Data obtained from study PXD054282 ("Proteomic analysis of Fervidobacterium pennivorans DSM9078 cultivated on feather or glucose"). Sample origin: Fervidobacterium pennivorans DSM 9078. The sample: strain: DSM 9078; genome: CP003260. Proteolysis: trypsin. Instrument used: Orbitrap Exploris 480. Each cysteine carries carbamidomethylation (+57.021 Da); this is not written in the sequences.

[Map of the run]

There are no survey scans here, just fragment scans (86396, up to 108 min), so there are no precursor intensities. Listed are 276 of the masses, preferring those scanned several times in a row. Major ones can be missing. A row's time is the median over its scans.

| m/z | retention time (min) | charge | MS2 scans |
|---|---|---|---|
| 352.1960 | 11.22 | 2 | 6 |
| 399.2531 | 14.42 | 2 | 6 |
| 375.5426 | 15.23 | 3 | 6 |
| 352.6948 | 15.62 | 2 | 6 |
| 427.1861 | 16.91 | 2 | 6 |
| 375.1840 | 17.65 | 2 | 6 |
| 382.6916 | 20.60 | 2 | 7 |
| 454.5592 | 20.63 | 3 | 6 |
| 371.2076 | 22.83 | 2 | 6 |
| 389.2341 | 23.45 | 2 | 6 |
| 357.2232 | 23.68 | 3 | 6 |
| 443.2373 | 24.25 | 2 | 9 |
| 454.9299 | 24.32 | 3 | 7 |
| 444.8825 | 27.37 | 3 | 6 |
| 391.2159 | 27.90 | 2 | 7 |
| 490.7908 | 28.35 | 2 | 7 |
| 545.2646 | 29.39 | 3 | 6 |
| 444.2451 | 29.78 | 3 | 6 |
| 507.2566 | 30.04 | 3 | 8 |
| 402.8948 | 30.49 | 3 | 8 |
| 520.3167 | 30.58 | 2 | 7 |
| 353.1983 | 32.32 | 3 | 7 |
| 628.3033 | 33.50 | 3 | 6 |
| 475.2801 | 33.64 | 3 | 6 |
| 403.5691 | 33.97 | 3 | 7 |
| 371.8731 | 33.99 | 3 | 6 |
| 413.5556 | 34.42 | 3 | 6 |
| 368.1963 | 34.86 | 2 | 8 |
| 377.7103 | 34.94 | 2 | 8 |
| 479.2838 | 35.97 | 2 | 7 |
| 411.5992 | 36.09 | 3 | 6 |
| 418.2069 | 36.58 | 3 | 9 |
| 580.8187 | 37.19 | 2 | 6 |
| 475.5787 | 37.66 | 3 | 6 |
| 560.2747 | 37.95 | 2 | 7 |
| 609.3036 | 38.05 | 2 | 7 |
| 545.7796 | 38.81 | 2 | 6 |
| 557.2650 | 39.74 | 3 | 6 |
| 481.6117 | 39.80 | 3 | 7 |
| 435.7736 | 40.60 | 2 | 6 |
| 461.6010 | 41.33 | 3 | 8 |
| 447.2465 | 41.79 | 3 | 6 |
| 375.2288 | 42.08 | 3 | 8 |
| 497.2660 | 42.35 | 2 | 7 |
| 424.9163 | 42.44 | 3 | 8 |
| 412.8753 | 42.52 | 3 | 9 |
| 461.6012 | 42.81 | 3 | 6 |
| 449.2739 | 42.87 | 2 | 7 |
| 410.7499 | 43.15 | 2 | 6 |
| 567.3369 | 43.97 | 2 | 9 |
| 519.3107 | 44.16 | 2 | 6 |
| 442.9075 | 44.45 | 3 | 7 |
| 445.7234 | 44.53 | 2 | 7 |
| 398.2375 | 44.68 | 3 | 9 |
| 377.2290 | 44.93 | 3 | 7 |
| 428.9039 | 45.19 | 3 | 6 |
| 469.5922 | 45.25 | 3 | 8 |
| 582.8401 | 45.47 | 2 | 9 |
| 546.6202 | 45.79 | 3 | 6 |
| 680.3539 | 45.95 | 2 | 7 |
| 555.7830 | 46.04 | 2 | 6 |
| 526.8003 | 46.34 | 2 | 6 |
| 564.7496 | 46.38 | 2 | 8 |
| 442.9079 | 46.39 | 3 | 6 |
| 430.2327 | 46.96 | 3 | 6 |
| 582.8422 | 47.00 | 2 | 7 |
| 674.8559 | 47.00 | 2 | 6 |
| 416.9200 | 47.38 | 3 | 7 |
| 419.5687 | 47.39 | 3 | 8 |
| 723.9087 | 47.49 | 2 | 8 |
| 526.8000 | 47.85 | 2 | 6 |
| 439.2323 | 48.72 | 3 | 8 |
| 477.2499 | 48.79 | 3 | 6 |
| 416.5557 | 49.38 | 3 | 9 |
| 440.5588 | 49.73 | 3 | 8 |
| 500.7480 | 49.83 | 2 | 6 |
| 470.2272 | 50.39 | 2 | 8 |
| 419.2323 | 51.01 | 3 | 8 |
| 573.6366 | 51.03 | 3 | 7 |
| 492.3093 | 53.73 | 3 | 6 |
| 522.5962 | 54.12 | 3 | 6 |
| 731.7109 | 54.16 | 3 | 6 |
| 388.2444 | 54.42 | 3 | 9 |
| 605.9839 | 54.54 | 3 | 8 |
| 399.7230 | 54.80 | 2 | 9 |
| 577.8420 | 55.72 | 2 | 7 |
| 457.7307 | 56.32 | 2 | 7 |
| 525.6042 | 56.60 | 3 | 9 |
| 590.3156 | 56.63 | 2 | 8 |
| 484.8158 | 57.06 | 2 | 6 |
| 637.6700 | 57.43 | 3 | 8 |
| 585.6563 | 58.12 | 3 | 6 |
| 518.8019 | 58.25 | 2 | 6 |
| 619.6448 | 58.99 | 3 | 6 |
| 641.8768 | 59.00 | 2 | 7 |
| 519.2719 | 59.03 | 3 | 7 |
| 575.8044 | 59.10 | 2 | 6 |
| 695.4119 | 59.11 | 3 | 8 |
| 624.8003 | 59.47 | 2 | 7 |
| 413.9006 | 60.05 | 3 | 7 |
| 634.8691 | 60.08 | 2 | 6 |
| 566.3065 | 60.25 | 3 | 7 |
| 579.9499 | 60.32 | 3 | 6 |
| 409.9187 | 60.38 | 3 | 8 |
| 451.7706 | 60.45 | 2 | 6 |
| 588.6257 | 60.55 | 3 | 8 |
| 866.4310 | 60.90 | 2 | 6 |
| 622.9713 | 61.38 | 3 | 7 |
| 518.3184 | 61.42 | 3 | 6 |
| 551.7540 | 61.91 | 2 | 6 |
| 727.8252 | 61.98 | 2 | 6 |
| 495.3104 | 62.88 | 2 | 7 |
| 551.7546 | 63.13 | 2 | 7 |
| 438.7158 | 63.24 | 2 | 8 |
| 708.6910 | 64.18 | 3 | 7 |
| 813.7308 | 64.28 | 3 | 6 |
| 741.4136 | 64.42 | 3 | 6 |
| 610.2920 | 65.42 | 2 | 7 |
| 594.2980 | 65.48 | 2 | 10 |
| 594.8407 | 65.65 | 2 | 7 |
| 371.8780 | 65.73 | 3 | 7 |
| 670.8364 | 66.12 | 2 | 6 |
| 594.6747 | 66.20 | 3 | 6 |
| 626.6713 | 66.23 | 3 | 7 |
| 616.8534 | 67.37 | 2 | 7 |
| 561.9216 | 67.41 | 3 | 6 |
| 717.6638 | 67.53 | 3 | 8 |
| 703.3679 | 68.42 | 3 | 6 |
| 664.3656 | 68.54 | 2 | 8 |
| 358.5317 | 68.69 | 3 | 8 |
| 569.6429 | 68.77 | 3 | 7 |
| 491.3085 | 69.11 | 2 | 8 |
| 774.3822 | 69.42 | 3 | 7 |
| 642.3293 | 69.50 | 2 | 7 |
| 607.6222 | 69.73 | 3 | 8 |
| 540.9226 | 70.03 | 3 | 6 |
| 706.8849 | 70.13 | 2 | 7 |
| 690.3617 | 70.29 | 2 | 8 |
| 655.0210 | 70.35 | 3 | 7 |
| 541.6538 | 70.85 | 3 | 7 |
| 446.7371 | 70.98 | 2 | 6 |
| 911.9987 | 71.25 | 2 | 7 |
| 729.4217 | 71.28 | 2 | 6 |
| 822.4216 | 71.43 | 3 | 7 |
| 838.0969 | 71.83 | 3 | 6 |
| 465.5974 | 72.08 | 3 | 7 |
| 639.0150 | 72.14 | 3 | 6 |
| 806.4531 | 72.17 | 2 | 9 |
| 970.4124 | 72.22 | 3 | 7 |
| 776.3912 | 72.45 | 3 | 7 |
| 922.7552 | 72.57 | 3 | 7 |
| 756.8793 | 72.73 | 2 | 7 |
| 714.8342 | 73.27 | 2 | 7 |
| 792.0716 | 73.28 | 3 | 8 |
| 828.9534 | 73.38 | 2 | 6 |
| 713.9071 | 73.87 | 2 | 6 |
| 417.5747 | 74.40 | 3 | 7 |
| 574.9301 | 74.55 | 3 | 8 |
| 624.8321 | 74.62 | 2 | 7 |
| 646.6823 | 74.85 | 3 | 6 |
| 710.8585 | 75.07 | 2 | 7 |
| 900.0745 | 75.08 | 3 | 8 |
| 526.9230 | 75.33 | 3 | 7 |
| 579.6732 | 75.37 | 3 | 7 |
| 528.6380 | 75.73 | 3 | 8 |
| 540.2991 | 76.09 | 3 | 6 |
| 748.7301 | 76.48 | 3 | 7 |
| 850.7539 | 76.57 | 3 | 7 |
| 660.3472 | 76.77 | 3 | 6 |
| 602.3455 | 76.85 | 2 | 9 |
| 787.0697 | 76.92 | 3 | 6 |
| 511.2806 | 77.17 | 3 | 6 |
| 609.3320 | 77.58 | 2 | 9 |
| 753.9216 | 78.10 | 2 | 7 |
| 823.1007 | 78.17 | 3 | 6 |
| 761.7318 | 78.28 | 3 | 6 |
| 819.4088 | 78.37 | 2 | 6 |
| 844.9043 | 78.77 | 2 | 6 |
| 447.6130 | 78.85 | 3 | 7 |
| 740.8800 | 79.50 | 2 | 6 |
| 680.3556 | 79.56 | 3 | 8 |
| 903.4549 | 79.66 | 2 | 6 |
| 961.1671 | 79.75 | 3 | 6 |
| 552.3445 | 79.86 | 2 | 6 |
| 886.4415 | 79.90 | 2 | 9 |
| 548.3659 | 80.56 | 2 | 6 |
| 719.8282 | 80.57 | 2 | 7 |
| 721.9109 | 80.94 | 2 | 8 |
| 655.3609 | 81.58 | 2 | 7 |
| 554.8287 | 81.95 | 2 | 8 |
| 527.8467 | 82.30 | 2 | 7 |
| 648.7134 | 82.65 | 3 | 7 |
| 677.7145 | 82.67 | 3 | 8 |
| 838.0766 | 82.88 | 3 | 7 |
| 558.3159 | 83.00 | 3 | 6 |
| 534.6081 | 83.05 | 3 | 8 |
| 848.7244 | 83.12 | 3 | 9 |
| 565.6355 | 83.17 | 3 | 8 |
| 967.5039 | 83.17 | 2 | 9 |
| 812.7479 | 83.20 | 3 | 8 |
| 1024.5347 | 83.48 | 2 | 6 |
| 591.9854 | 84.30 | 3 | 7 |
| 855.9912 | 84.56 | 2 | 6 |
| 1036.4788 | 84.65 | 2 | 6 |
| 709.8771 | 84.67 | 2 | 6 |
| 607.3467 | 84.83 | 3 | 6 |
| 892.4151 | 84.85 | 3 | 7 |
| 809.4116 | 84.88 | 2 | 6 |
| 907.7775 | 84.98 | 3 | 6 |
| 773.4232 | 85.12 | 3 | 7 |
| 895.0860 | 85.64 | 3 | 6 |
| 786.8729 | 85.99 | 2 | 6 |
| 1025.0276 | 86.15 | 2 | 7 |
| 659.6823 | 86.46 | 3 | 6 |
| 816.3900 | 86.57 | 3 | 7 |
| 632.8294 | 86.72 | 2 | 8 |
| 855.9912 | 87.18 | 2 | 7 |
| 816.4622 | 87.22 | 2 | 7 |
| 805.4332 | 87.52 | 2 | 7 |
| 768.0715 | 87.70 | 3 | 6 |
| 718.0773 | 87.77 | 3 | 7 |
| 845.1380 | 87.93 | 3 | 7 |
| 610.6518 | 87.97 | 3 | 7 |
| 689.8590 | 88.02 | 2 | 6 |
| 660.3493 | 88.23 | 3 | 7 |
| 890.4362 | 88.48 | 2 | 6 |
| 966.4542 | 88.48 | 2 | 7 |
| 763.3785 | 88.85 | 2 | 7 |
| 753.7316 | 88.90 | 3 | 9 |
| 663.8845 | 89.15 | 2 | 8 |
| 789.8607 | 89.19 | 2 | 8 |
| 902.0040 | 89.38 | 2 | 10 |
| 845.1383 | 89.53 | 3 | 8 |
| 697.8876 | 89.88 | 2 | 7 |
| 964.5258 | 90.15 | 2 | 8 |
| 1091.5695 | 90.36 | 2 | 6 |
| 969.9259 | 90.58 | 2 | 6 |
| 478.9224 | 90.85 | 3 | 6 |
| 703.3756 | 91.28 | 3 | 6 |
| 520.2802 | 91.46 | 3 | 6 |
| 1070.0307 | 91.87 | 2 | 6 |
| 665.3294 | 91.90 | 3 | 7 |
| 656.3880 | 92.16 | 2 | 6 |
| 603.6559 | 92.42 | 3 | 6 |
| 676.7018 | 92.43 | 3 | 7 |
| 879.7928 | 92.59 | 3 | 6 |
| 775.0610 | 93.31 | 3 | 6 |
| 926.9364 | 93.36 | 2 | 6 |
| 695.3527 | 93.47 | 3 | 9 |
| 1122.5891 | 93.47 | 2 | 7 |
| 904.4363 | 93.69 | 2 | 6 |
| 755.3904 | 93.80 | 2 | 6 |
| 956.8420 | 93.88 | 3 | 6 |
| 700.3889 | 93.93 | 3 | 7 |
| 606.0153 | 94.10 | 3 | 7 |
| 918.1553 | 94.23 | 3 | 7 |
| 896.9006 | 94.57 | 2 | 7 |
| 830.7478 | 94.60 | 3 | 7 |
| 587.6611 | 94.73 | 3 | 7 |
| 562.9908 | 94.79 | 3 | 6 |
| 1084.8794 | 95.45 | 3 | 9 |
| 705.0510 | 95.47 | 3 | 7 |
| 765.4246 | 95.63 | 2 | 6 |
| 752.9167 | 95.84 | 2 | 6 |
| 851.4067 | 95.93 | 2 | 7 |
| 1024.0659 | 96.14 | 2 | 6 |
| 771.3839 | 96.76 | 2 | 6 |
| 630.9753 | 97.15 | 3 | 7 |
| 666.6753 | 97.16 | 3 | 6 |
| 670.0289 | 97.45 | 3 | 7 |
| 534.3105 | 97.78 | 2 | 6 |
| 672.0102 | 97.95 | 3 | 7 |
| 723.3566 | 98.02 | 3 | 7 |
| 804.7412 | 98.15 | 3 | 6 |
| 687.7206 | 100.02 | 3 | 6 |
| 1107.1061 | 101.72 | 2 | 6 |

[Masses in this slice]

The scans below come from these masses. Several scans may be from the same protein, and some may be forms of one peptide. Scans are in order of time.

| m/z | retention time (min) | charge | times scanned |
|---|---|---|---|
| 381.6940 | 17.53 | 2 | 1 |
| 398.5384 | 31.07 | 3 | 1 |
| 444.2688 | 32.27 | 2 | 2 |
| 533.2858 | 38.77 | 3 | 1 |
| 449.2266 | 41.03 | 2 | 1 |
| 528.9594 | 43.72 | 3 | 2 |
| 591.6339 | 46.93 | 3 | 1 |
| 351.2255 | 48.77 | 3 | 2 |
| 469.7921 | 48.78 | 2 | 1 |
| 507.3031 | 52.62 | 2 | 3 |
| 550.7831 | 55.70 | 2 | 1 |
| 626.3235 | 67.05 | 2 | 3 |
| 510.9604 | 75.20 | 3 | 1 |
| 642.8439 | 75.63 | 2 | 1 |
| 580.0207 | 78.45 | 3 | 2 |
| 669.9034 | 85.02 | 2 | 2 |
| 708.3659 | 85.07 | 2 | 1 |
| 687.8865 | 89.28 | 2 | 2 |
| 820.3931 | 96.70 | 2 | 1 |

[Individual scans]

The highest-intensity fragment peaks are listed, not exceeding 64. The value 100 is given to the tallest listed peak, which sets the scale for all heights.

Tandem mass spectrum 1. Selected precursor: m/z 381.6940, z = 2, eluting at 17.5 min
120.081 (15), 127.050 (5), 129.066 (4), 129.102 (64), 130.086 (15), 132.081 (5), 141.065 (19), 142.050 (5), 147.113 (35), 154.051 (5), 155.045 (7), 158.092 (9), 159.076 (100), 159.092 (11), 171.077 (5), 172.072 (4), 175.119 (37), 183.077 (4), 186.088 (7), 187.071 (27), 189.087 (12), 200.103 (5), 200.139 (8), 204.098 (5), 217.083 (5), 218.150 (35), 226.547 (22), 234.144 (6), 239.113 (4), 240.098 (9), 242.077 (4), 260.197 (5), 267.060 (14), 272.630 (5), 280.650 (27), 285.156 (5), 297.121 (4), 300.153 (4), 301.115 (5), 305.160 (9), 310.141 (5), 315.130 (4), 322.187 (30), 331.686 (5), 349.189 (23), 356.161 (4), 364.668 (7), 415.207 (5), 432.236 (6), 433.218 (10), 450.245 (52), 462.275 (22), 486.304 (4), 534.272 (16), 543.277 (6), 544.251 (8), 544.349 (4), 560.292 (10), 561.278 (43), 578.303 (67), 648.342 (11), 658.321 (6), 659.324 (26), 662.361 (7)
Suggested sequence: NGEIMAK
Assignment confidence: 0.99
Protein: Nucleoside-diphosphate sugar epimerase (Ferpe_1332, H9UD16)
Marked peaks:
- 129.102: y1-H2O
- 130.086: y1-NH3
- 147.113: y1
- 155.045: b2-NH3
- 172.072: b2
- 200.139: y2-H2O
- 218.150: y2
- 301.115: b3
- 349.189: y3
- 462.275: y4
- 648.342: y6

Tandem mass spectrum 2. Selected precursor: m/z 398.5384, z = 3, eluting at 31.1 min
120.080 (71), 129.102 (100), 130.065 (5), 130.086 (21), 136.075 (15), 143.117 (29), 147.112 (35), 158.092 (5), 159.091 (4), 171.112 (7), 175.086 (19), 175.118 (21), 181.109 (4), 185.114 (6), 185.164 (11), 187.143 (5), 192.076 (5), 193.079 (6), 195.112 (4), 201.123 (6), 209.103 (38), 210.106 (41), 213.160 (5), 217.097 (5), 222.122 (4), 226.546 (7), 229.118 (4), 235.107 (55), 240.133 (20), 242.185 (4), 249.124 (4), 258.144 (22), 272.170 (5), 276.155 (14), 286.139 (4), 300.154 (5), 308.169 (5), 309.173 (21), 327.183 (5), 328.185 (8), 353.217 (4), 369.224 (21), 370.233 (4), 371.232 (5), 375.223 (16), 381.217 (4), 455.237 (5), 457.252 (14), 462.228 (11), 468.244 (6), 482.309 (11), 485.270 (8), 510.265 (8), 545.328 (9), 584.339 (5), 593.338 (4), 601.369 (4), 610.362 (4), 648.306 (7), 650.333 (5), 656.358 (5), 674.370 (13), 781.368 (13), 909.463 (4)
Suggested sequence: DFEKEGLVEK
Assignment confidence: 0.99
Protein: Nucleoside-diphosphate sugar epimerase (Ferpe_1332, H9UD16)
Marked peaks:
- 120.080: imm(F)
- 129.102: y1-H2O
- 130.086: y1-NH3
- 147.112: y1
- 235.107: a2
- 258.144: y2-H2O
- 276.155: y2
- 300.154: internal-EGL
- 375.223: y3
- 457.252: y8-H2O 2+
- 545.328: y5
- 656.358: y6-H2O
- 674.370: y6

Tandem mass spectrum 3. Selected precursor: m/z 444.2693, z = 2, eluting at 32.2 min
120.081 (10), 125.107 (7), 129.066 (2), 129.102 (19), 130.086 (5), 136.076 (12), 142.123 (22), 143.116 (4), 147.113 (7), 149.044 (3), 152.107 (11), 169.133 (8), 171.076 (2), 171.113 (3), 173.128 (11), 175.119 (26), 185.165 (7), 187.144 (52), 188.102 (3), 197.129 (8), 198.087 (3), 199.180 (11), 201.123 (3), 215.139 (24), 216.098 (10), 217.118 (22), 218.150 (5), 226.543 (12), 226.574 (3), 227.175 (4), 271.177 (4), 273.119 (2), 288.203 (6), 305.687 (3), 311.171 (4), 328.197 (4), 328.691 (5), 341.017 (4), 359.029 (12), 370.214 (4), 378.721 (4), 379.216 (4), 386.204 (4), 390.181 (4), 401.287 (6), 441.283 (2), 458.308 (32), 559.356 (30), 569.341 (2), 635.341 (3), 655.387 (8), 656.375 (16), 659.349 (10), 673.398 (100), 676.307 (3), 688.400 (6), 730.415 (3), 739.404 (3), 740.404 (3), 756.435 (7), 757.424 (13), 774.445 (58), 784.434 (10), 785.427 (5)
Suggested sequence: LTNTGLIR
Assignment confidence: 0.99
Protein: Nucleoside-diphosphate sugar epimerase (Ferpe_1332, H9UD16)
Marked peaks:
- 171.113: internal-GL
- 175.119: y1
- 187.144: a2
- 188.102: internal-TN-CO
- 197.129: b2-H2O
- 198.087: internal-TN-H2O
- 199.180: internal-LI-CO
- 215.139: b2
- 216.098: internal-TN
- 227.175: internal-LI
- 271.177: y2-NH3
- 273.119: internal-NTG
- 288.203: y2
- 311.171: b3-H2O
- 328.197: y6-H2O 2+
- 328.691: y6-NH3 2+
- 378.721: y7-H2O 2+
- 379.216: y7-NH3 2+
- 386.204: internal-NTGL
- 401.287: y3
- 441.283: y4-NH3
- 458.308: y4
- 559.356: y5
- 655.387: y6-H2O
- 656.375: y6-NH3
- 673.398: y6
- 756.435: y7-H2O
- 757.424: y7-NH3
- 774.445: y7

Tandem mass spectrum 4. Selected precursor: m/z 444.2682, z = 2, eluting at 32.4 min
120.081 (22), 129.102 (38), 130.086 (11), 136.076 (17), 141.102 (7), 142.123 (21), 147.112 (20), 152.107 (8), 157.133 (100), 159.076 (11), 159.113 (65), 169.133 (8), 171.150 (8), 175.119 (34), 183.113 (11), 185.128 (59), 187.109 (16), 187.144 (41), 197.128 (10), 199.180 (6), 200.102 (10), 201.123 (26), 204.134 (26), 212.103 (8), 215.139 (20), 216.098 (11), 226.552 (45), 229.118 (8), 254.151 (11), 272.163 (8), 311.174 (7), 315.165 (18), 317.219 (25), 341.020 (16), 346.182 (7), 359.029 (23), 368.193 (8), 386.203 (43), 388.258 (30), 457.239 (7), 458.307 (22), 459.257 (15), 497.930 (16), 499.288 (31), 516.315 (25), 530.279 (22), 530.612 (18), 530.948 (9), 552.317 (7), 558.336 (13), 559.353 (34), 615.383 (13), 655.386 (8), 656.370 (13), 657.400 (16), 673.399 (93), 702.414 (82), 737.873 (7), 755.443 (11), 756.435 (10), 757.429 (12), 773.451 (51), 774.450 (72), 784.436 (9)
Same precursor as scan 3 and at about the same time. The peaks in common include that scan's b2, y1, y4, y5, y6 and y7.
Suggested sequence: LTNTGLIR
Assignment confidence: 0.99
Protein: Nucleoside-diphosphate sugar epimerase (Ferpe_1332, H9UD16)
Marked peaks:
- 175.119: y1
- 187.144: a2
- 197.128: b2-H2O
- 215.139: b2
- 311.174: b3-H2O
- 386.203: internal-NTGL
- 458.307: y4
- 559.353: y5
- 655.386: y6-H2O
- 656.370: y6-NH3
- 673.399: y6
- 756.435: y7-H2O
- 774.450: y7

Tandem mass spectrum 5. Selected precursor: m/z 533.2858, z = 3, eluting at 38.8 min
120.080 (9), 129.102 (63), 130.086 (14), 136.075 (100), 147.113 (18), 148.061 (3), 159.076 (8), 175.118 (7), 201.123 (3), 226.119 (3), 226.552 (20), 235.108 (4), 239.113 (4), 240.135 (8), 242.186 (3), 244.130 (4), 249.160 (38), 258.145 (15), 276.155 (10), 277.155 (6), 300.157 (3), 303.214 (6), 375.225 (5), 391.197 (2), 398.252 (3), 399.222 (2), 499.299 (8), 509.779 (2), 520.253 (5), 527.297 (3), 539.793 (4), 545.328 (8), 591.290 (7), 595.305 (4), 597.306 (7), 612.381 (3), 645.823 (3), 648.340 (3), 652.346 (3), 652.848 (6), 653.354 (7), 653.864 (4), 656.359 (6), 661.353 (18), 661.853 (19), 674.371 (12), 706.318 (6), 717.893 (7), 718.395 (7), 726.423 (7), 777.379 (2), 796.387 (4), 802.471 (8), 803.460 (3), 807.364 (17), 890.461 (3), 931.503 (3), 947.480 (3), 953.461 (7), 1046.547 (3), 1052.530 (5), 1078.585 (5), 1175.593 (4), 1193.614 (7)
Against scan 2, this peptide measures about 404.24 Da heavier. Recurring here: scan 2's y1, y2, y3, y5 and y6.
Suggested sequence: YLKDFEKEGLVEK
Assignment confidence: 0.99
Protein: Nucleoside-diphosphate sugar epimerase (Ferpe_1332, H9UD16)
Marked peaks:
- 120.080: imm(F)
- 129.102: y1-H2O
- 130.086: y1-NH3
- 136.075: imm(Y)
- 147.113: y1
- 242.186: internal-LK
- 244.130: internal-KD
- 249.160: a2
- 258.145: y2-H2O
- 276.155: y2
- 277.155: b2
- 300.157: internal-EGL
- 375.225: y3
- 391.197: internal-KDF
- 399.222: internal-EGLV
- 539.793: y9 2+
- 545.328: y5
- 597.306: y10 2+
- 652.346: y11-H2O 2+
- 652.848: b11-H2O 2+
- 653.354: b11-H2O 2+ 13C
- 656.359: y6-H2O
- 661.353: y11 2+
- 661.853: b11 2+
- 674.371: y6
- 717.893: y12 2+
- 718.395: y12 2+ 13C
- 796.387: b6
- 802.471: y7
- 931.503: y8
- 1078.585: y9
- 1175.593: y10-H2O
- 1193.614: y10

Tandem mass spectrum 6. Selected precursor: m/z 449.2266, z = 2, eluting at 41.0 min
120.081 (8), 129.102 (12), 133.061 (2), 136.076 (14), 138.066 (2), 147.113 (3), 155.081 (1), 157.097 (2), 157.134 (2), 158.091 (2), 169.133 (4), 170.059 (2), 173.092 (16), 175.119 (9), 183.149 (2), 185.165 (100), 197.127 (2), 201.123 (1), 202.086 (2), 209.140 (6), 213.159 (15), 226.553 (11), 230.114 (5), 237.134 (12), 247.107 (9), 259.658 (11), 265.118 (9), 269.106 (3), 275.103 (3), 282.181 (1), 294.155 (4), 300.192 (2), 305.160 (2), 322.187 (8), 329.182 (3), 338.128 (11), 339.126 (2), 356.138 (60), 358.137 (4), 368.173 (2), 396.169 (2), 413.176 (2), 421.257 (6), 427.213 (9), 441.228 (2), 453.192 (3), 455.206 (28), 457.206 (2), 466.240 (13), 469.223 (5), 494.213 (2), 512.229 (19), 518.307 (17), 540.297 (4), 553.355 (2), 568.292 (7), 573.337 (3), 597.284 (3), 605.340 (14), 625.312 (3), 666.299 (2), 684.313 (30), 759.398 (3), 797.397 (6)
Suggested sequence: EYSPVFR
Assignment confidence: 0.99
Protein: Nucleoside-diphosphate sugar epimerase (Ferpe_1332, H9UD16)
Marked peaks:
- 120.081: imm(F)
- 136.076: imm(Y)
- 158.091: y1-NH3
- 175.119: y1
- 259.658: y4 2+
- 265.118: a2
- 275.103: b2-H2O
- 305.160: y2-NH3
- 322.187: y2
- 421.257: y3
- 518.307: y4
- 605.340: y5

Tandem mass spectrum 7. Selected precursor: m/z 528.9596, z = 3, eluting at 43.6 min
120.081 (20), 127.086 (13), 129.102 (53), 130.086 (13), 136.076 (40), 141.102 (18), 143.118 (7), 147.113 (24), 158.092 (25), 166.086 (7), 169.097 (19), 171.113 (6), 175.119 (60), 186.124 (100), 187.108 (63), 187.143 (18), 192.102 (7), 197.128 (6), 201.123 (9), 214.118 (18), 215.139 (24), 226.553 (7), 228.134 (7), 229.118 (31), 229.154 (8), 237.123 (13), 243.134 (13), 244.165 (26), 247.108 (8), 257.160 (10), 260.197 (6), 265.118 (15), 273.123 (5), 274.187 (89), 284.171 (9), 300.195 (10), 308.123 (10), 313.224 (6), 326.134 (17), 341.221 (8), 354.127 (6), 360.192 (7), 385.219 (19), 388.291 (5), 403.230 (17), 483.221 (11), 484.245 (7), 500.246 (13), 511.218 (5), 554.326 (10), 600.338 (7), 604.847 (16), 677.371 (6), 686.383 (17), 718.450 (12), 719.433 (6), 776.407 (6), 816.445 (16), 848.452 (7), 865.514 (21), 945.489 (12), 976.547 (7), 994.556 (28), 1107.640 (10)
Suggested sequence: NVYTIEFSKDKLK
Assignment confidence: 0.99
Protein: Nucleoside-diphosphate sugar epimerase (Ferpe_1332, H9UD16)
Marked peaks:
- 120.081: imm(F)
- 129.102: y1-H2O
- 130.086: y1-NH3
- 136.076: imm(Y)
- 147.113: y1
- 186.124: a2
- 214.118: b2
- 260.197: y2
- 388.291: y3
- 554.326: y9 2+
- 604.847: y10 2+
- 677.371: y11-H2O 2+
- 686.383: y11 2+
- 718.450: y6
- 865.514: y7
- 976.547: y8-H2O
- 994.556: y8
- 1107.640: y9

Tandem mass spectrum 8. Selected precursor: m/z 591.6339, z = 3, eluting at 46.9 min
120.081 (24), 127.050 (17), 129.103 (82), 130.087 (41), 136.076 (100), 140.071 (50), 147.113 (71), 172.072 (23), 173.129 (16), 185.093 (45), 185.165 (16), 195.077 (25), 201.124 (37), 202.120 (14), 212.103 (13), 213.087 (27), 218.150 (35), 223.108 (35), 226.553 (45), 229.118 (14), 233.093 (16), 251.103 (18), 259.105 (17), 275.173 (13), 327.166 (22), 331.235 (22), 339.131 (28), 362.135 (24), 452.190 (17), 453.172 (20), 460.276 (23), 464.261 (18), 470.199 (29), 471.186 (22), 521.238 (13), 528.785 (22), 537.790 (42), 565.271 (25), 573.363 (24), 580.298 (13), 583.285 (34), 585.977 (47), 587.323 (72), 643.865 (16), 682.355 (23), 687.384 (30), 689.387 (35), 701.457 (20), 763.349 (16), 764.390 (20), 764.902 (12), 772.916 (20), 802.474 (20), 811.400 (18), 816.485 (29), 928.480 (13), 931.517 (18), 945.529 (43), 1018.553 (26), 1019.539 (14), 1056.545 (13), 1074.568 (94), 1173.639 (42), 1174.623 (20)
Suggested sequence: QSHNIVAFLDEDEKK
Assignment confidence: 0.35
Alternatives: KVDENSSRFGYTIEK, probability 0.10
Different peptides fit this precursor.
Protein: Nucleoside-diphosphate sugar epimerase (Ferpe_1332, H9UD16), if the peptide is right
Marked peaks, assuming the first:
- 120.081: imm(F)
- 129.103: y1-H2O
- 130.087: y1-NH3
- 147.113: y1
- 763.349: y6
Looks chimeric with: QTGNSLVEEDKIELAK [z=3] - y2 218.150, y3 331.235, y4 460.276, y5 573.363, y6 701.457, y7 816.485, y8 945.529, y9 1074.568, y10 1173.639

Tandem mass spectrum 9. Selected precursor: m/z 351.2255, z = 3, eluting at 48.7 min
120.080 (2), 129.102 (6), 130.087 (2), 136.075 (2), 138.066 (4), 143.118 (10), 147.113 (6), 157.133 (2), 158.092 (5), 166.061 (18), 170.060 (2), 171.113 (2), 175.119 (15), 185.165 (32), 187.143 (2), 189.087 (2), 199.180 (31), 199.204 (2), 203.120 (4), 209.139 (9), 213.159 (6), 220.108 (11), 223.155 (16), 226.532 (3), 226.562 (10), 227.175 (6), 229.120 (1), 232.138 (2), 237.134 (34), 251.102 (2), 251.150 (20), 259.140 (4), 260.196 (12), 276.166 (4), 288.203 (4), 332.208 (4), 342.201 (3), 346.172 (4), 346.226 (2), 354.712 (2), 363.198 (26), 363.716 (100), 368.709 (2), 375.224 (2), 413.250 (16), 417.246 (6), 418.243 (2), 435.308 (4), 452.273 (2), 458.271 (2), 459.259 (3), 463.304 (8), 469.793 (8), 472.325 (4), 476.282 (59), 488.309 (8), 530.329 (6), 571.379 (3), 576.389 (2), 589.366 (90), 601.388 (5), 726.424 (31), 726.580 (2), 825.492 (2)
Suggested sequence: LLVHLISTR
Assignment confidence: 0.99
Protein: Nucleoside-diphosphate sugar epimerase (Ferpe_1332, H9UD16)
Marked peaks:
- 158.092: y1-NH3
- 175.119: y1
- 185.165: internal-LV-CO
- 189.087: internal-ST
- 199.180: a2
- 209.139: internal-VH-CO
- 213.159: internal-LV
- 223.155: internal-HL-CO
- 227.175: b2
- 237.134: internal-VH
- 251.150: internal-HL
- 259.140: y2-NH3
- 276.166: y2
- 346.172: y3-NH3
- 354.712: y6-H2O 2+
- 363.198: y3
- 363.716: y6 2+
- 413.250: y7 2+
- 435.308: a4
- 458.271: y4-H2O
- 459.259: y4-NH3
- 463.304: b4
- 469.793: y8 2+
- 476.282: y4
- 576.389: b5
- 589.366: y5
- 726.424: y6
- 825.492: y7

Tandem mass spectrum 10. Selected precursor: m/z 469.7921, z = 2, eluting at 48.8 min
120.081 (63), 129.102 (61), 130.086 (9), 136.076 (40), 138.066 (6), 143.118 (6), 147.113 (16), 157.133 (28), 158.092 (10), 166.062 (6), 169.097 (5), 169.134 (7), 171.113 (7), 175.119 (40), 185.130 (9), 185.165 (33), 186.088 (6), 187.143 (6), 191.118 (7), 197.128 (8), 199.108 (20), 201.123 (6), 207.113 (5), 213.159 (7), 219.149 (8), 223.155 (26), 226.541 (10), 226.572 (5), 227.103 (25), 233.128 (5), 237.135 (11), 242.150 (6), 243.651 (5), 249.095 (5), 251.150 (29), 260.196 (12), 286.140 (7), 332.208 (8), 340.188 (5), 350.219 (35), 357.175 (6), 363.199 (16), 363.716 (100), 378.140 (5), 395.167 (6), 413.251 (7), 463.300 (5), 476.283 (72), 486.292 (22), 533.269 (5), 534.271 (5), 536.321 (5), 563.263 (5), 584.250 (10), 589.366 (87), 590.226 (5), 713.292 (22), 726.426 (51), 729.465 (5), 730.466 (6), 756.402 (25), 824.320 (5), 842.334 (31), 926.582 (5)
Against scan 9, this peptide measures about 113.09 Da lighter. The peaks in common include that scan's y1, y3, y4, y5, y6, y6 2+ and y7 2+. Shifted by that mass: that scan's b4 to 350.219 (b3 here), b5 to 463.300 (b4 here).
Suggested sequence: LVHLISTR
Assignment confidence: 0.99
Protein: Nucleoside-diphosphate sugar epimerase (Ferpe_1332, H9UD16)
Marked peaks:
- 158.092: y1-NH3
- 175.119: y1
- 185.165: a2
- 201.123: internal-IS
- 213.159: b2
- 223.155: internal-HL-CO
- 237.135: internal-VH
- 251.150: internal-HL
- 350.219: b3
- 363.199: y3
- 363.716: y6 2+
- 413.251: y7 2+
- 463.300: b4
- 476.283: y4
- 589.366: y5
- 726.426: y6

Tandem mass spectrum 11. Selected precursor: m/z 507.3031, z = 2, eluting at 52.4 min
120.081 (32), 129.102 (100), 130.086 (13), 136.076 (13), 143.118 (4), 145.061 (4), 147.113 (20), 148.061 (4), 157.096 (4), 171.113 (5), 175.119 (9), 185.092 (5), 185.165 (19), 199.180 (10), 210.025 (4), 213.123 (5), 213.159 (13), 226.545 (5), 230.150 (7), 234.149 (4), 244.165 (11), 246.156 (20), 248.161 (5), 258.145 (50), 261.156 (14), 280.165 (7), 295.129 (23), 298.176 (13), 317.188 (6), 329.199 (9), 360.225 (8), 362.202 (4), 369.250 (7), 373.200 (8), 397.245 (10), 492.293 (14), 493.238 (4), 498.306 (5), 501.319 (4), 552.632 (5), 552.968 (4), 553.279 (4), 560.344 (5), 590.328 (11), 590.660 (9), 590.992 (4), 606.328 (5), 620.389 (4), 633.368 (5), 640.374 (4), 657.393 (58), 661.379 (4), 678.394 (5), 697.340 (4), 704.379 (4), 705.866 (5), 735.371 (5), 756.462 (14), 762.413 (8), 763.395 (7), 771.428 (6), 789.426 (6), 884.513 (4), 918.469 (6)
Suggested sequence: SGIVPSLVNK
Assignment confidence: 0.99
Protein: Nucleoside-diphosphate sugar epimerase (Ferpe_1332, H9UD16)
Marked peaks:
- 129.102: y1-H2O
- 130.086: y1-NH3
- 145.061: b2
- 147.113: y1
- 230.150: a3
- 258.145: b3
- 261.156: y2
- 280.165: internal-PSL-H2O
- 298.176: internal-PSL
- 329.199: y6 2+
- 360.225: y3
- 397.245: internal-IVPS
- 560.344: y5
- 657.393: y6
- 756.462: y7

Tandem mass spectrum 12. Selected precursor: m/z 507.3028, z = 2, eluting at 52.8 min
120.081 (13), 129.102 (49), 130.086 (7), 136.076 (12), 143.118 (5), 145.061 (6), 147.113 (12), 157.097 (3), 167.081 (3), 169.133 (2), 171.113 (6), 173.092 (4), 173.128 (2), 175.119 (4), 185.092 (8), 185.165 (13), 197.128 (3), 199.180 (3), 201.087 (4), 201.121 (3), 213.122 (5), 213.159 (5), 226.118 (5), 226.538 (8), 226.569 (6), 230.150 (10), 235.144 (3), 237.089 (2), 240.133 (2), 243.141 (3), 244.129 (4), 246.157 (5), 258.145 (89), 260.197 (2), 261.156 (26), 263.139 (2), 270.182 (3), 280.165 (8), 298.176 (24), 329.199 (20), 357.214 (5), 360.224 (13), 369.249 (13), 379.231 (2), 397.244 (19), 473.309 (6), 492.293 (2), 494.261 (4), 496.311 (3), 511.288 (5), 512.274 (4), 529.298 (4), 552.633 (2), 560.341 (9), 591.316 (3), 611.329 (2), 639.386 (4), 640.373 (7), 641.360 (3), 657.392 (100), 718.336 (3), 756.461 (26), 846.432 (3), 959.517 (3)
The same precursor as scan 11 and at about the same time. Shared peaks include scan 11's b3, y1, y2, y3, y5, y6, y6 2+ and y7.
Suggested sequence: SGIVPSLVNK
Assignment confidence: 0.99
Protein: Nucleoside-diphosphate sugar epimerase (Ferpe_1332, H9UD16)
Marked peaks:
- 129.102: y1-H2O
- 130.086: y1-NH3
- 143.118: internal-GI-CO
- 145.061: b2
- 147.113: y1
- 157.097: internal-PS-CO
- 167.081: internal-PS-H2O
- 169.133: internal-VP-CO
- 171.113: internal-GI
- 173.128: internal-SL-CO
- 185.092: internal-PS
- 185.165: internal-IV-CO
- 197.128: internal-VP
- 201.121: internal-SL
- 213.159: internal-IV
- 230.150: a3
- 240.133: b3-H2O
- 244.129: y2-NH3
- 258.145: b3
- 261.156: y2
- 270.182: internal-GIV
- 280.165: internal-PSL-H2O
- 298.176: internal-PSL
- 329.199: y6 2+
- 357.214: b4
- 360.224: y3
- 397.244: internal-IVPS
- 473.309: y4
- 511.288: internal-PSLVN
- 560.341: y5
- 639.386: y6-H2O
- 640.373: y6-NH3
- 657.392: y6
- 756.461: y7

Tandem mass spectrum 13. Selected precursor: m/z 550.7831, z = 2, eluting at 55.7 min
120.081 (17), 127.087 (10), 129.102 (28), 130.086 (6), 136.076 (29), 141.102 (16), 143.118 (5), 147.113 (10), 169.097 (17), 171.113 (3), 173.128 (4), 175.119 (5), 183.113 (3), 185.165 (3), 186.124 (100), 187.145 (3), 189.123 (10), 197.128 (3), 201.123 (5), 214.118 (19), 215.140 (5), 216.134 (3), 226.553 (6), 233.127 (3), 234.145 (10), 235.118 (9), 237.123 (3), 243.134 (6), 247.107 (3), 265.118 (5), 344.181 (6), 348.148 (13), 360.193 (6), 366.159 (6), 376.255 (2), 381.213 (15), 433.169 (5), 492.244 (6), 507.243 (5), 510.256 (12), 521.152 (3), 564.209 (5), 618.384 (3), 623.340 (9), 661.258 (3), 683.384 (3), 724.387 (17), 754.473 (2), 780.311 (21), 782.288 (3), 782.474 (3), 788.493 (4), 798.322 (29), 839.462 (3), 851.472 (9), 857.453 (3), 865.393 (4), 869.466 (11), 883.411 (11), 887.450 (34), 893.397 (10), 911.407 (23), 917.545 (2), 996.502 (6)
Compared with scan 7, this peptide measures about 484.31 Da lighter. The peaks in common include that scan's b2 and y1. Shifted by that mass: that scan's y6 to 234.145 (y2 here), y7 to 381.213 (y3 here), y8 to 510.256 (y4 here), y9 to 623.340 (y5 here).
Suggested sequence: NVYTIEFSK
Assignment confidence: 0.99
Protein: Nucleoside-diphosphate sugar epimerase (Ferpe_1332, H9UD16)
Marked peaks:
- 120.081: imm(F)
- 129.102: y1-H2O
- 130.086: y1-NH3
- 136.076: imm(Y)
- 147.113: y1
- 186.124: a2
- 187.145: internal-TI-CO
- 197.128: internal-TI-H2O
- 214.118: b2
- 215.140: internal-TI
- 216.134: y2-H2O
- 234.145: y2
- 237.123: internal-YT-CO
- 243.134: internal-IE
- 247.107: internal-YT-H2O
- 265.118: internal-YT
- 344.181: internal-TIE
- 381.213: y3
- 492.244: y4-H2O
- 507.243: internal-YTIE
- 510.256: y4
- 623.340: y5
- 724.387: y6
- 887.450: y7

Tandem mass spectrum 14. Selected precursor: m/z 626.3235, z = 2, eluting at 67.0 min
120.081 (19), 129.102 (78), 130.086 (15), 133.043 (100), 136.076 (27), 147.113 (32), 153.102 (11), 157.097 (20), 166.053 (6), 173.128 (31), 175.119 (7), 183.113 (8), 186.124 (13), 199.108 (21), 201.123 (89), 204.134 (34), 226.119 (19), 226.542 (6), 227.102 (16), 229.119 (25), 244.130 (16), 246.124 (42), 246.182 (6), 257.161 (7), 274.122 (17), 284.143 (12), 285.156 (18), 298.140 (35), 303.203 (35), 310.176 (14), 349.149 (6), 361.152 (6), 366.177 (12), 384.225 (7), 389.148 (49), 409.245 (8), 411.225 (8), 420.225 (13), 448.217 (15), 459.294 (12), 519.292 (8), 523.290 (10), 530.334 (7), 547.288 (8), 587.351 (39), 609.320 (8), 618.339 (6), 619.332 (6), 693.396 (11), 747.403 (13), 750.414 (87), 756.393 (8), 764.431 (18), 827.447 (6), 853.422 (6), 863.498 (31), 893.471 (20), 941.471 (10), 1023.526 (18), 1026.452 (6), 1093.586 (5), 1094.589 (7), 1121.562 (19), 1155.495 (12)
Suggested sequence: DLCIYGAGVVGK
Assignment confidence: 0.99
Protein: Nucleoside-diphosphate sugar epimerase (Ferpe_1332, H9UD16)
Marked peaks:
- 129.102: y1-H2O
- 130.086: y1-NH3
- 133.043: imm(C(cam))
- 136.076: imm(Y)
- 147.113: y1
- 186.124: y2-H2O
- 201.123: a2
- 204.134: y2
- 229.119: b2
- 285.156: internal-GAGV
- 303.203: y3
- 349.149: internal-YGAG
- 361.152: a3
- 389.148: b3
- 459.294: y5
- 530.334: y6
- 587.351: y7
- 750.414: y8
- 863.498: y9
- 1023.526: y10
Looks chimeric with: GVSLEAAVNYVK [z=2] - b2 157.097, b3 244.130, y2 246.182, y3 409.245, y4 523.290, y6 693.396, y7 764.431, y8 893.471, y10 1093.586

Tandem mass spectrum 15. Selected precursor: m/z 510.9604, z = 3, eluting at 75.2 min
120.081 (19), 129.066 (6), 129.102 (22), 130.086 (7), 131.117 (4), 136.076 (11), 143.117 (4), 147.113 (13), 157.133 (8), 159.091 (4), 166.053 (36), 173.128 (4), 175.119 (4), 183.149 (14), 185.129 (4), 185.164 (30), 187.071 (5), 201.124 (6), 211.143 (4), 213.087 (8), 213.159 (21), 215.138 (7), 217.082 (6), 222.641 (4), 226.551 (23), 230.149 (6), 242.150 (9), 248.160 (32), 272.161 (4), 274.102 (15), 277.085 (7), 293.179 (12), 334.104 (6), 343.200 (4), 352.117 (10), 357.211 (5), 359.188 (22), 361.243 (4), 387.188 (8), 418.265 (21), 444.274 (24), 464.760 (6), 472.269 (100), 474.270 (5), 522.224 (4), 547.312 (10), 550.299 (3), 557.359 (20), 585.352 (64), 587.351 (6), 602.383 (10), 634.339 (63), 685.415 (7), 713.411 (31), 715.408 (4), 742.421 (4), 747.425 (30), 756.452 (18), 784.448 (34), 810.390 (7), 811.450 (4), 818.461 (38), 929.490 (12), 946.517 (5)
Suggested sequence: RMAILQALSEGITK
Assignment confidence: 0.99
Protein: Nucleoside-diphosphate sugar epimerase (Ferpe_1332, H9UD16)
Marked peaks:
- 129.102: y1-H2O
- 130.086: y1-NH3
- 147.113: y1
- 157.133: internal-AI-CO
- 185.129: internal-AI
- 187.071: internal-EG
- 201.124: y4-NH3 2+
- 215.138: internal-IT
- 217.082: internal-SE
- 230.149: y2-H2O
- 242.150: internal-LQ
- 248.160: y2
- 272.161: internal-ALS
- 274.102: internal-SEG
- 293.179: b5 2+
- 357.211: b6 2+
- 359.188: b3
- 361.243: y3
- 387.188: internal-LSEG
- 418.265: y4
- 444.274: a4
- 464.760: y9-H2O 2+
- 472.269: b4
- 547.312: y5
- 557.359: a5
- 585.352: b5
- 634.339: y6
- 685.415: a6
- 713.411: b6
- 747.425: y7
- 756.452: a7
- 784.448: b7
- 818.461: y8
- 929.490: y9-NH3
- 946.517: y9

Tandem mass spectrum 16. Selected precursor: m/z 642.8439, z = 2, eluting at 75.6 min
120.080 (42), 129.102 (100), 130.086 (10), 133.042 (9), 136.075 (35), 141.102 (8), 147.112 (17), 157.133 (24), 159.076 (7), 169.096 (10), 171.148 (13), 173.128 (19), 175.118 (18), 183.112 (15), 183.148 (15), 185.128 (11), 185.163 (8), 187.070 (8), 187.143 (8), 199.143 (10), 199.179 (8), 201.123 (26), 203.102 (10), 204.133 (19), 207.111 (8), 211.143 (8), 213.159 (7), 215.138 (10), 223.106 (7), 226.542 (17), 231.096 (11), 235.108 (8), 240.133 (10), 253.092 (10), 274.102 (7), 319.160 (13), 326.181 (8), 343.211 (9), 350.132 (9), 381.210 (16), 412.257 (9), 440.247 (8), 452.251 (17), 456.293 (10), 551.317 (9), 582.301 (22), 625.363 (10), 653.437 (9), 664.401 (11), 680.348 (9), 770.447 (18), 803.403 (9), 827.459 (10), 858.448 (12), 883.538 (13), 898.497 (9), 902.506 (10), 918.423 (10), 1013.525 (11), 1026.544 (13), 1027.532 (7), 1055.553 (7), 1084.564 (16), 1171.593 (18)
Suggested sequence: ISADAYLVASFK
Assignment confidence: 0.99
Protein: Nucleoside-diphosphate sugar epimerase (Ferpe_1332, H9UD16)
Marked peaks:
- 120.080: imm(F)
- 129.102: y1-H2O
- 130.086: y1-NH3
- 136.075: imm(Y)
- 147.112: y1
- 173.128: a2
- 183.112: b2-H2O
- 201.123: b2
- 274.102: internal-SAD
- 350.132: internal-DAY
- 381.210: y3
- 452.251: y4
- 551.317: y5
- 664.401: y6
- 827.459: y7
- 898.497: y8
- 1013.525: y9
- 1084.564: y10
- 1171.593: y11

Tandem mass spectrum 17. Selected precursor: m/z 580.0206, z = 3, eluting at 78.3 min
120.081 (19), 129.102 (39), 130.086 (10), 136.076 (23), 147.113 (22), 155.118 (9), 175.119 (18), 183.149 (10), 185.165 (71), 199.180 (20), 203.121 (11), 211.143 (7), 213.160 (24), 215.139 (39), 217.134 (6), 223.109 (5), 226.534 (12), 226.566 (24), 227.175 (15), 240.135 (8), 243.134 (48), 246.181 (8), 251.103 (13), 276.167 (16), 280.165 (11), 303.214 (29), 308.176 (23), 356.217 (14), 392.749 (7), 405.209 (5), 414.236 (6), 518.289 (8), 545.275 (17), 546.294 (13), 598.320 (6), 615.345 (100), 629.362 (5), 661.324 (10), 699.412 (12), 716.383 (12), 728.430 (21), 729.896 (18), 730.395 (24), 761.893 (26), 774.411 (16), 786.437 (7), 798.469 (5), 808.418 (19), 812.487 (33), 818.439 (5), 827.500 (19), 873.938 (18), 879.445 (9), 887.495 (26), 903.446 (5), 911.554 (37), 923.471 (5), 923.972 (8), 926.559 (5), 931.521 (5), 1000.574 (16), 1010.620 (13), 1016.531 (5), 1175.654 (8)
Suggested sequence: IGTKIEGIVVLPLETR
Assignment confidence: 0.99
Protein: Nucleoside-diphosphate sugar epimerase (Ferpe_1332, H9UD16)
Marked peaks:
- 175.119: y1
- 276.167: y2
- 308.176: y5 2+
- 405.209: y3
- 518.289: y4
- 598.320: y5-NH3
- 615.345: y5
- 728.430: y6
- 812.487: b8
- 827.500: y7
- 911.554: b9
- 926.559: y8
- 1010.620: b10

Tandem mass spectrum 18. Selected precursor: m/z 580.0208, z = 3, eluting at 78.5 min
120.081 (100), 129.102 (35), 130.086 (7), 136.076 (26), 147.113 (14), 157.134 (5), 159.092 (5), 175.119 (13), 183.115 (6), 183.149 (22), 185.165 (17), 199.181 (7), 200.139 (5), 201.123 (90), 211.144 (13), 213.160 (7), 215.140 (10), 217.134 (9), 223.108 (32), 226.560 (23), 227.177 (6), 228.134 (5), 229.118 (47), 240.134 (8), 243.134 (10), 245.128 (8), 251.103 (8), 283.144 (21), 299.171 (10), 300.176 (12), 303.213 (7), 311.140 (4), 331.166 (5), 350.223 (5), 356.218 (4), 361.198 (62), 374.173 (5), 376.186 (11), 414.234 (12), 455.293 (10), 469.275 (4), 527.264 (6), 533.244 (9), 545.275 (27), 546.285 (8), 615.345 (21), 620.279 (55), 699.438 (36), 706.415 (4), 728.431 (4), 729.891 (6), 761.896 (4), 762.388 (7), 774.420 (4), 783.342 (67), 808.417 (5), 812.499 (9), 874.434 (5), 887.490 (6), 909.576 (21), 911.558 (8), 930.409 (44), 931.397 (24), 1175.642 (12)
Same precursor as scan 17 and at about the same time. Recurring here: scan 17's b8, b9, y1, y5 and y6.
Suggested sequence: IGTKIEGIVVLPLETR
Assignment confidence: 0.90
Protein: Nucleoside-diphosphate sugar epimerase (Ferpe_1332, H9UD16)
Marked peaks:
- 175.119: y1
- 299.171: y5-H2O 2+
- 615.345: y5
- 728.431: y6
- 812.499: b8
- 911.558: b9
Looks chimeric with: DLFYSGDWR [z=2] - b2 229.118, y2 361.198, b3 376.186, y4 533.244, y5 620.279, y6 783.342, y7 930.409

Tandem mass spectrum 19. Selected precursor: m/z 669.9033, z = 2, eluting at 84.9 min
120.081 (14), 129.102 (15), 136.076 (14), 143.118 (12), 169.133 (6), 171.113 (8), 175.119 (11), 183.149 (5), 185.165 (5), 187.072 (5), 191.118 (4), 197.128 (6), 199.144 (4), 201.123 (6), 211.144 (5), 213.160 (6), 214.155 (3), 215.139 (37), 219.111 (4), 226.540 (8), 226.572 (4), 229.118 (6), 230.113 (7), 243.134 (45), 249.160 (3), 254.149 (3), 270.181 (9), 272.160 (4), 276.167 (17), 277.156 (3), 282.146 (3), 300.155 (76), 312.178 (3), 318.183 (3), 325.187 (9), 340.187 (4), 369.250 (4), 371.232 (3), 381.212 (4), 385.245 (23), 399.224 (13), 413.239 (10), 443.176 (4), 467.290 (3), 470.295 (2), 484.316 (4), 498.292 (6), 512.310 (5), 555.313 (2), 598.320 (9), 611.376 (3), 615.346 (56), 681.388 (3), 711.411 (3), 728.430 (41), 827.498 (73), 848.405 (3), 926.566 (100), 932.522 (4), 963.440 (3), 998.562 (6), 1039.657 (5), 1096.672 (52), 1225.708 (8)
Compared with scan 17, this peptide measures about 399.25 Da lighter. Shared peaks include scan 17's y1, y2, y5, y6, y7 and y8. Shifted by that mass: scan 17's b8 to 413.239 (b4 here), b9 to 512.310 (b5 here), b10 to 611.376 (b6 here).
Suggested sequence: IEGIVVLPLETR
Assignment confidence: 0.99
Protein: Nucleoside-diphosphate sugar epimerase (Ferpe_1332, H9UD16)
Marked peaks:
- 143.118: internal-GI-CO
- 171.113: internal-GI
- 175.119: y1
- 183.149: internal-LP-CO
- 185.165: internal-IV-CO
- 187.072: internal-EG
- 199.144: internal-VV
- 211.144: internal-LP
- 213.160: internal-IV
- 215.139: a2
- 243.134: b2
- 270.181: internal-GIV
- 272.160: a3
- 276.167: y2
- 282.146: b3-H2O
- 300.155: b3
- 340.187: internal-PLE
- 369.250: internal-GIVV
- 385.245: a4
- 399.224: internal-EGIV
- 413.239: b4
- 484.316: a5
- 512.310: b5
- 598.320: y5-NH3
- 611.376: b6
- 615.346: y5
- 728.430: y6
- 827.498: y7
- 926.566: y8
- 1039.657: y9
- 1096.672: y10
- 1225.708: y11

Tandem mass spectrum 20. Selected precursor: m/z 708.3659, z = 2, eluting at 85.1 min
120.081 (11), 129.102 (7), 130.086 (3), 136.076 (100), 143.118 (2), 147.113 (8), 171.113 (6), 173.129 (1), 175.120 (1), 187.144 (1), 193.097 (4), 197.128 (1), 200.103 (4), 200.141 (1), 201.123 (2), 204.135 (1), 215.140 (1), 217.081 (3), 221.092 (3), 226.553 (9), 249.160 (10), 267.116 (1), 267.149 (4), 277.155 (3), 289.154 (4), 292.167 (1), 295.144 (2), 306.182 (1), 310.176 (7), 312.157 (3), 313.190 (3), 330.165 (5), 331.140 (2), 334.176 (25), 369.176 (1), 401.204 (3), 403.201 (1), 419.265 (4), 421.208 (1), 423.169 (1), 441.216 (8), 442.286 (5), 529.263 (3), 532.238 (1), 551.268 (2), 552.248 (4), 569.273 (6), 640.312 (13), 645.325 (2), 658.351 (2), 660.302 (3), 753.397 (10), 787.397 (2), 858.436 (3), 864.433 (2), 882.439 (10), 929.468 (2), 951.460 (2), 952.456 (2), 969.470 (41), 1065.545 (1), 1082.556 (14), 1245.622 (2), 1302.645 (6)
Suggested sequence: LGYLSEIAQMYK
Assignment confidence: 0.99
Protein: Nucleoside-diphosphate sugar epimerase (Ferpe_1332, H9UD16)
Marked peaks:
- 129.102: y1-H2O
- 130.086: y1-NH3
- 136.076: imm(Y)
- 143.118: a2
- 147.113: y1
- 171.113: b2
- 173.129: internal-LS-CO
- 193.097: internal-GY-CO
- 200.103: internal-AQ
- 201.123: internal-LS
- 217.081: internal-SE
- 221.092: internal-GY
- 249.160: internal-YL-CO
- 277.155: internal-YL
- 292.167: y2-H2O
- 306.182: a3
- 310.176: y2
- 312.157: internal-LSE-H2O
- 330.165: internal-LSE
- 334.176: b3
- 401.204: internal-SEIA
- 421.208: internal-GYLS
- 423.169: internal-QMY
- 441.216: y3
- 551.268: y4-H2O
- 552.248: y4-NH3
- 569.273: y4
- 640.312: y5
- 645.325: b6-H2O
- 753.397: y6
- 864.433: y7-H2O
- 882.439: y7
- 951.460: y8-H2O
- 952.456: y8-H2O 13C
- 969.470: y8
- 1082.556: y9
- 1245.622: y10
- 1302.645: y11

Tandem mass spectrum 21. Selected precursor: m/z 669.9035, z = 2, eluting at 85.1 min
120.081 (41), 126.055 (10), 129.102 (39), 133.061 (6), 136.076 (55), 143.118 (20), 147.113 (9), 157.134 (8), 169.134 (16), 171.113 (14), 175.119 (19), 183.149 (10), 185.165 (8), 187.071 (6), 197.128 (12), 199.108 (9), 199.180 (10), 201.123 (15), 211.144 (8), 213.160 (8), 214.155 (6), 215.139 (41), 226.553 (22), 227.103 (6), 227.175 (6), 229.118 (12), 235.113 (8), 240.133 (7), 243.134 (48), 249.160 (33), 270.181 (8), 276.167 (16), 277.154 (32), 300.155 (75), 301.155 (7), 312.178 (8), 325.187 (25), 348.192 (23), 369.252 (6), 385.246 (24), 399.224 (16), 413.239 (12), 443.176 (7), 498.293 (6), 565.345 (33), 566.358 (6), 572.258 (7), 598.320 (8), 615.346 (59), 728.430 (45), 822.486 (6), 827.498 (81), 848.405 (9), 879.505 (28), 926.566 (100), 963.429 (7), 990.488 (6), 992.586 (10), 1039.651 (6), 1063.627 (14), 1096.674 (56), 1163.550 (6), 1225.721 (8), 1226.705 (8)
Same precursor as scan 19 and at about the same time. The peaks in common include that scan's y2, y5, y6, y7, y8, y9, y10 and y11.
Suggested sequence: IEGIVVLPLETR
Assignment confidence: 0.99
Protein: Nucleoside-diphosphate sugar epimerase (Ferpe_1332, H9UD16)
Marked peaks:
- 143.118: internal-GI-CO
- 171.113: internal-GI
- 175.119: y1
- 183.149: internal-LP-CO
- 185.165: internal-IV-CO
- 187.071: internal-EG
- 211.144: internal-LP
- 213.160: internal-IV
- 215.139: a2
- 243.134: b2
- 270.181: internal-GIV
- 276.167: y2
- 300.155: b3
- 369.252: internal-GIVV
- 385.246: a4
- 399.224: internal-EGIV
- 413.239: b4
- 598.320: y5-NH3
- 615.346: y5
- 728.430: y6
- 827.498: y7
- 926.566: y8
- 1039.651: y9
- 1096.674: y10
- 1225.721: y11

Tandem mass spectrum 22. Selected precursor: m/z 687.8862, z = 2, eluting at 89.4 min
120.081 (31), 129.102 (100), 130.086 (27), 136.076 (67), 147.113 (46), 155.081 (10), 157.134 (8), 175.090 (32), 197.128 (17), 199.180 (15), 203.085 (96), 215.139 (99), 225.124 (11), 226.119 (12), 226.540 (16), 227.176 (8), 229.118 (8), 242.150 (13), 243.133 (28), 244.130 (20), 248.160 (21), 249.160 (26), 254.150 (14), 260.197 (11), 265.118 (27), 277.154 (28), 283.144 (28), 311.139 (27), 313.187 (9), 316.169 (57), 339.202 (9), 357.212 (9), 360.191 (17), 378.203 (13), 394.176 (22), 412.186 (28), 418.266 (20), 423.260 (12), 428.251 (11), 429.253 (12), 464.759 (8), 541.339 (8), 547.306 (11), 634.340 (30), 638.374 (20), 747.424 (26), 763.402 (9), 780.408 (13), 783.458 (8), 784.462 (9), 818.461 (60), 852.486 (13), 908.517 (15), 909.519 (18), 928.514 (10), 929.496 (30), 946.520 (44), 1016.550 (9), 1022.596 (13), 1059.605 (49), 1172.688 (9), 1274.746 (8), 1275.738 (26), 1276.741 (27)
Relative to scan 15, the neutral mass is about 156.10 Da lighter. Shared peaks include that scan's y1, y2, y4, y5, y6, y7, y8 and y9. Shifted by that mass: that scan's b3 to 203.085 (b2 here), b4 to 316.169 (b3 here), b5 to 429.253 (b4 here).
Suggested sequence: MAILQALSEGITK
Assignment confidence: 0.99
Protein: Nucleoside-diphosphate sugar epimerase (Ferpe_1332, H9UD16)
Marked peaks:
- 129.102: y1-H2O
- 130.086: y1-NH3
- 147.113: y1
- 175.090: a2
- 203.085: b2
- 248.160: y2
- 313.187: internal-LQA
- 316.169: b3
- 418.266: y4
- 429.253: b4
- 464.759: y9-H2O 2+
- 547.306: y5
- 634.340: y6
- 747.424: y7
- 818.461: y8
- 928.514: y9-H2O
- 929.496: y9-NH3
- 946.520: y9
- 1059.605: y10
- 1172.688: y11

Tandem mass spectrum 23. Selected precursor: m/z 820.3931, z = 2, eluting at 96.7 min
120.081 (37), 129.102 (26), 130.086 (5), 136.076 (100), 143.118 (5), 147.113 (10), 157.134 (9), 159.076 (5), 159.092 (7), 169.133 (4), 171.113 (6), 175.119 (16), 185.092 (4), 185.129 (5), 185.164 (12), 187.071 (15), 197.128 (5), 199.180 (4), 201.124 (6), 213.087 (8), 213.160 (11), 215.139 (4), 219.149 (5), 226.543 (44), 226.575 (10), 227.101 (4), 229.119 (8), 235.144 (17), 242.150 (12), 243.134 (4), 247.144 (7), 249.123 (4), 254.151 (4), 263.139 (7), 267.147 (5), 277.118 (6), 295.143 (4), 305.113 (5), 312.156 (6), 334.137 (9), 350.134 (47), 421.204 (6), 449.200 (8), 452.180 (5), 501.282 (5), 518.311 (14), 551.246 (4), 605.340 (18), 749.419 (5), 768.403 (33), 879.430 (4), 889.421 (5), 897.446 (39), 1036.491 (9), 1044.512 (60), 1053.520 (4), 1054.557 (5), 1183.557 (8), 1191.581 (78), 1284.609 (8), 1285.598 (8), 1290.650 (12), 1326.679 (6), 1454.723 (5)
Relative to scan 6, this peptide measures about 742.33 Da heavier. Shared peaks include scan 6's y1, y4 and y5.
Suggested sequence: GEYVFFEYSPVFR
Assignment confidence: 0.99
Protein: Nucleoside-diphosphate sugar epimerase (Ferpe_1332, H9UD16)
Marked peaks:
- 120.081: imm(F)
- 136.076: imm(Y)
- 159.076: a2
- 169.133: internal-PV-CO
- 175.119: y1
- 185.092: internal-SP
- 187.071: b2
- 197.128: internal-PV
- 219.149: internal-VF-CO
- 235.144: internal-YV-CO
- 247.144: internal-VF
- 249.123: internal-FE-CO
- 263.139: internal-YV
- 267.147: internal-FF-CO
- 277.118: internal-FE
- 295.143: internal-FF
- 350.134: b3
- 421.204: a4
- 449.200: b4
- 501.282: y4-NH3
- 518.311: y4
- 605.340: y5
- 768.403: y6
- 879.430: y7-H2O
- 897.446: y7
- 1044.512: y8
- 1191.581: y9
- 1290.650: y10

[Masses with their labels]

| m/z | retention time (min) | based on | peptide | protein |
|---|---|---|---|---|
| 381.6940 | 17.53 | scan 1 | NGEIMAK | Nucleoside-diphosphate sugar epimerase (H9UD16) |
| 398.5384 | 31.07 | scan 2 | DFEKEGLVEK | Nucleoside-diphosphate sugar epimerase (H9UD16) |
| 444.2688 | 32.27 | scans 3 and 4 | LTNTGLIR | Nucleoside-diphosphate sugar epimerase (H9UD16) |
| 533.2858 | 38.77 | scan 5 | YLKDFEKEGLVEK | Nucleoside-diphosphate sugar epimerase (H9UD16) |
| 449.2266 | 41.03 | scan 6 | EYSPVFR | Nucleoside-diphosphate sugar epimerase (H9UD16) |
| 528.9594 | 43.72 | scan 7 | NVYTIEFSKDKLK | Nucleoside-diphosphate sugar epimerase (H9UD16) |
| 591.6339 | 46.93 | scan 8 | QSHNIVAFLDEDEKK (only a guess) | Nucleoside-diphosphate sugar epimerase (H9UD16), if the peptide is right |
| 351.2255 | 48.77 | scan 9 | LLVHLISTR | Nucleoside-diphosphate sugar epimerase (H9UD16) |
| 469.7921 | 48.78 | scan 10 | LVHLISTR | Nucleoside-diphosphate sugar epimerase (H9UD16) |
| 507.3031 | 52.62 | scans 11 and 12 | SGIVPSLVNK | Nucleoside-diphosphate sugar epimerase (H9UD16) |
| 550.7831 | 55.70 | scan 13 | NVYTIEFSK | Nucleoside-diphosphate sugar epimerase (H9UD16) |
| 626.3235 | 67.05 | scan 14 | DLCIYGAGVVGK | Nucleoside-diphosphate sugar epimerase (H9UD16) |
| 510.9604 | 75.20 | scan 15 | RMAILQALSEGITK | Nucleoside-diphosphate sugar epimerase (H9UD16) |
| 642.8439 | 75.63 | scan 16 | ISADAYLVASFK | Nucleoside-diphosphate sugar epimerase (H9UD16) |
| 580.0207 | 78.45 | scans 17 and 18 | IGTKIEGIVVLPLETR | Nucleoside-diphosphate sugar epimerase (H9UD16) |
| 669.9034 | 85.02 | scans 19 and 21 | IEGIVVLPLETR | Nucleoside-diphosphate sugar epimerase (H9UD16) |
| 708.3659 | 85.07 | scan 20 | LGYLSEIAQMYK | Nucleoside-diphosphate sugar epimerase (H9UD16) |
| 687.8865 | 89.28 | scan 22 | MAILQALSEGITK | Nucleoside-diphosphate sugar epimerase (H9UD16) |
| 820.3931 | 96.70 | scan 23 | GEYVFFEYSPVFR | Nucleoside-diphosphate sugar epimerase (H9UD16) |

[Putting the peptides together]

- Scans 1, 2, 3, 4, 5, 6, 7, 9, 10, 11, 12, 13, 14, 15, 16, 17, 18, 19, 20, 21, 22 and 23: 18 peptides of Nucleoside-diphosphate sugar epimerase (Ferpe_1332, H9UD16). These scans cover residues 12-38, 46-68, 75-82, 88-99, 117-137, 153-187 and 196-208 of its 213 residues. Scan 8 may belong here too.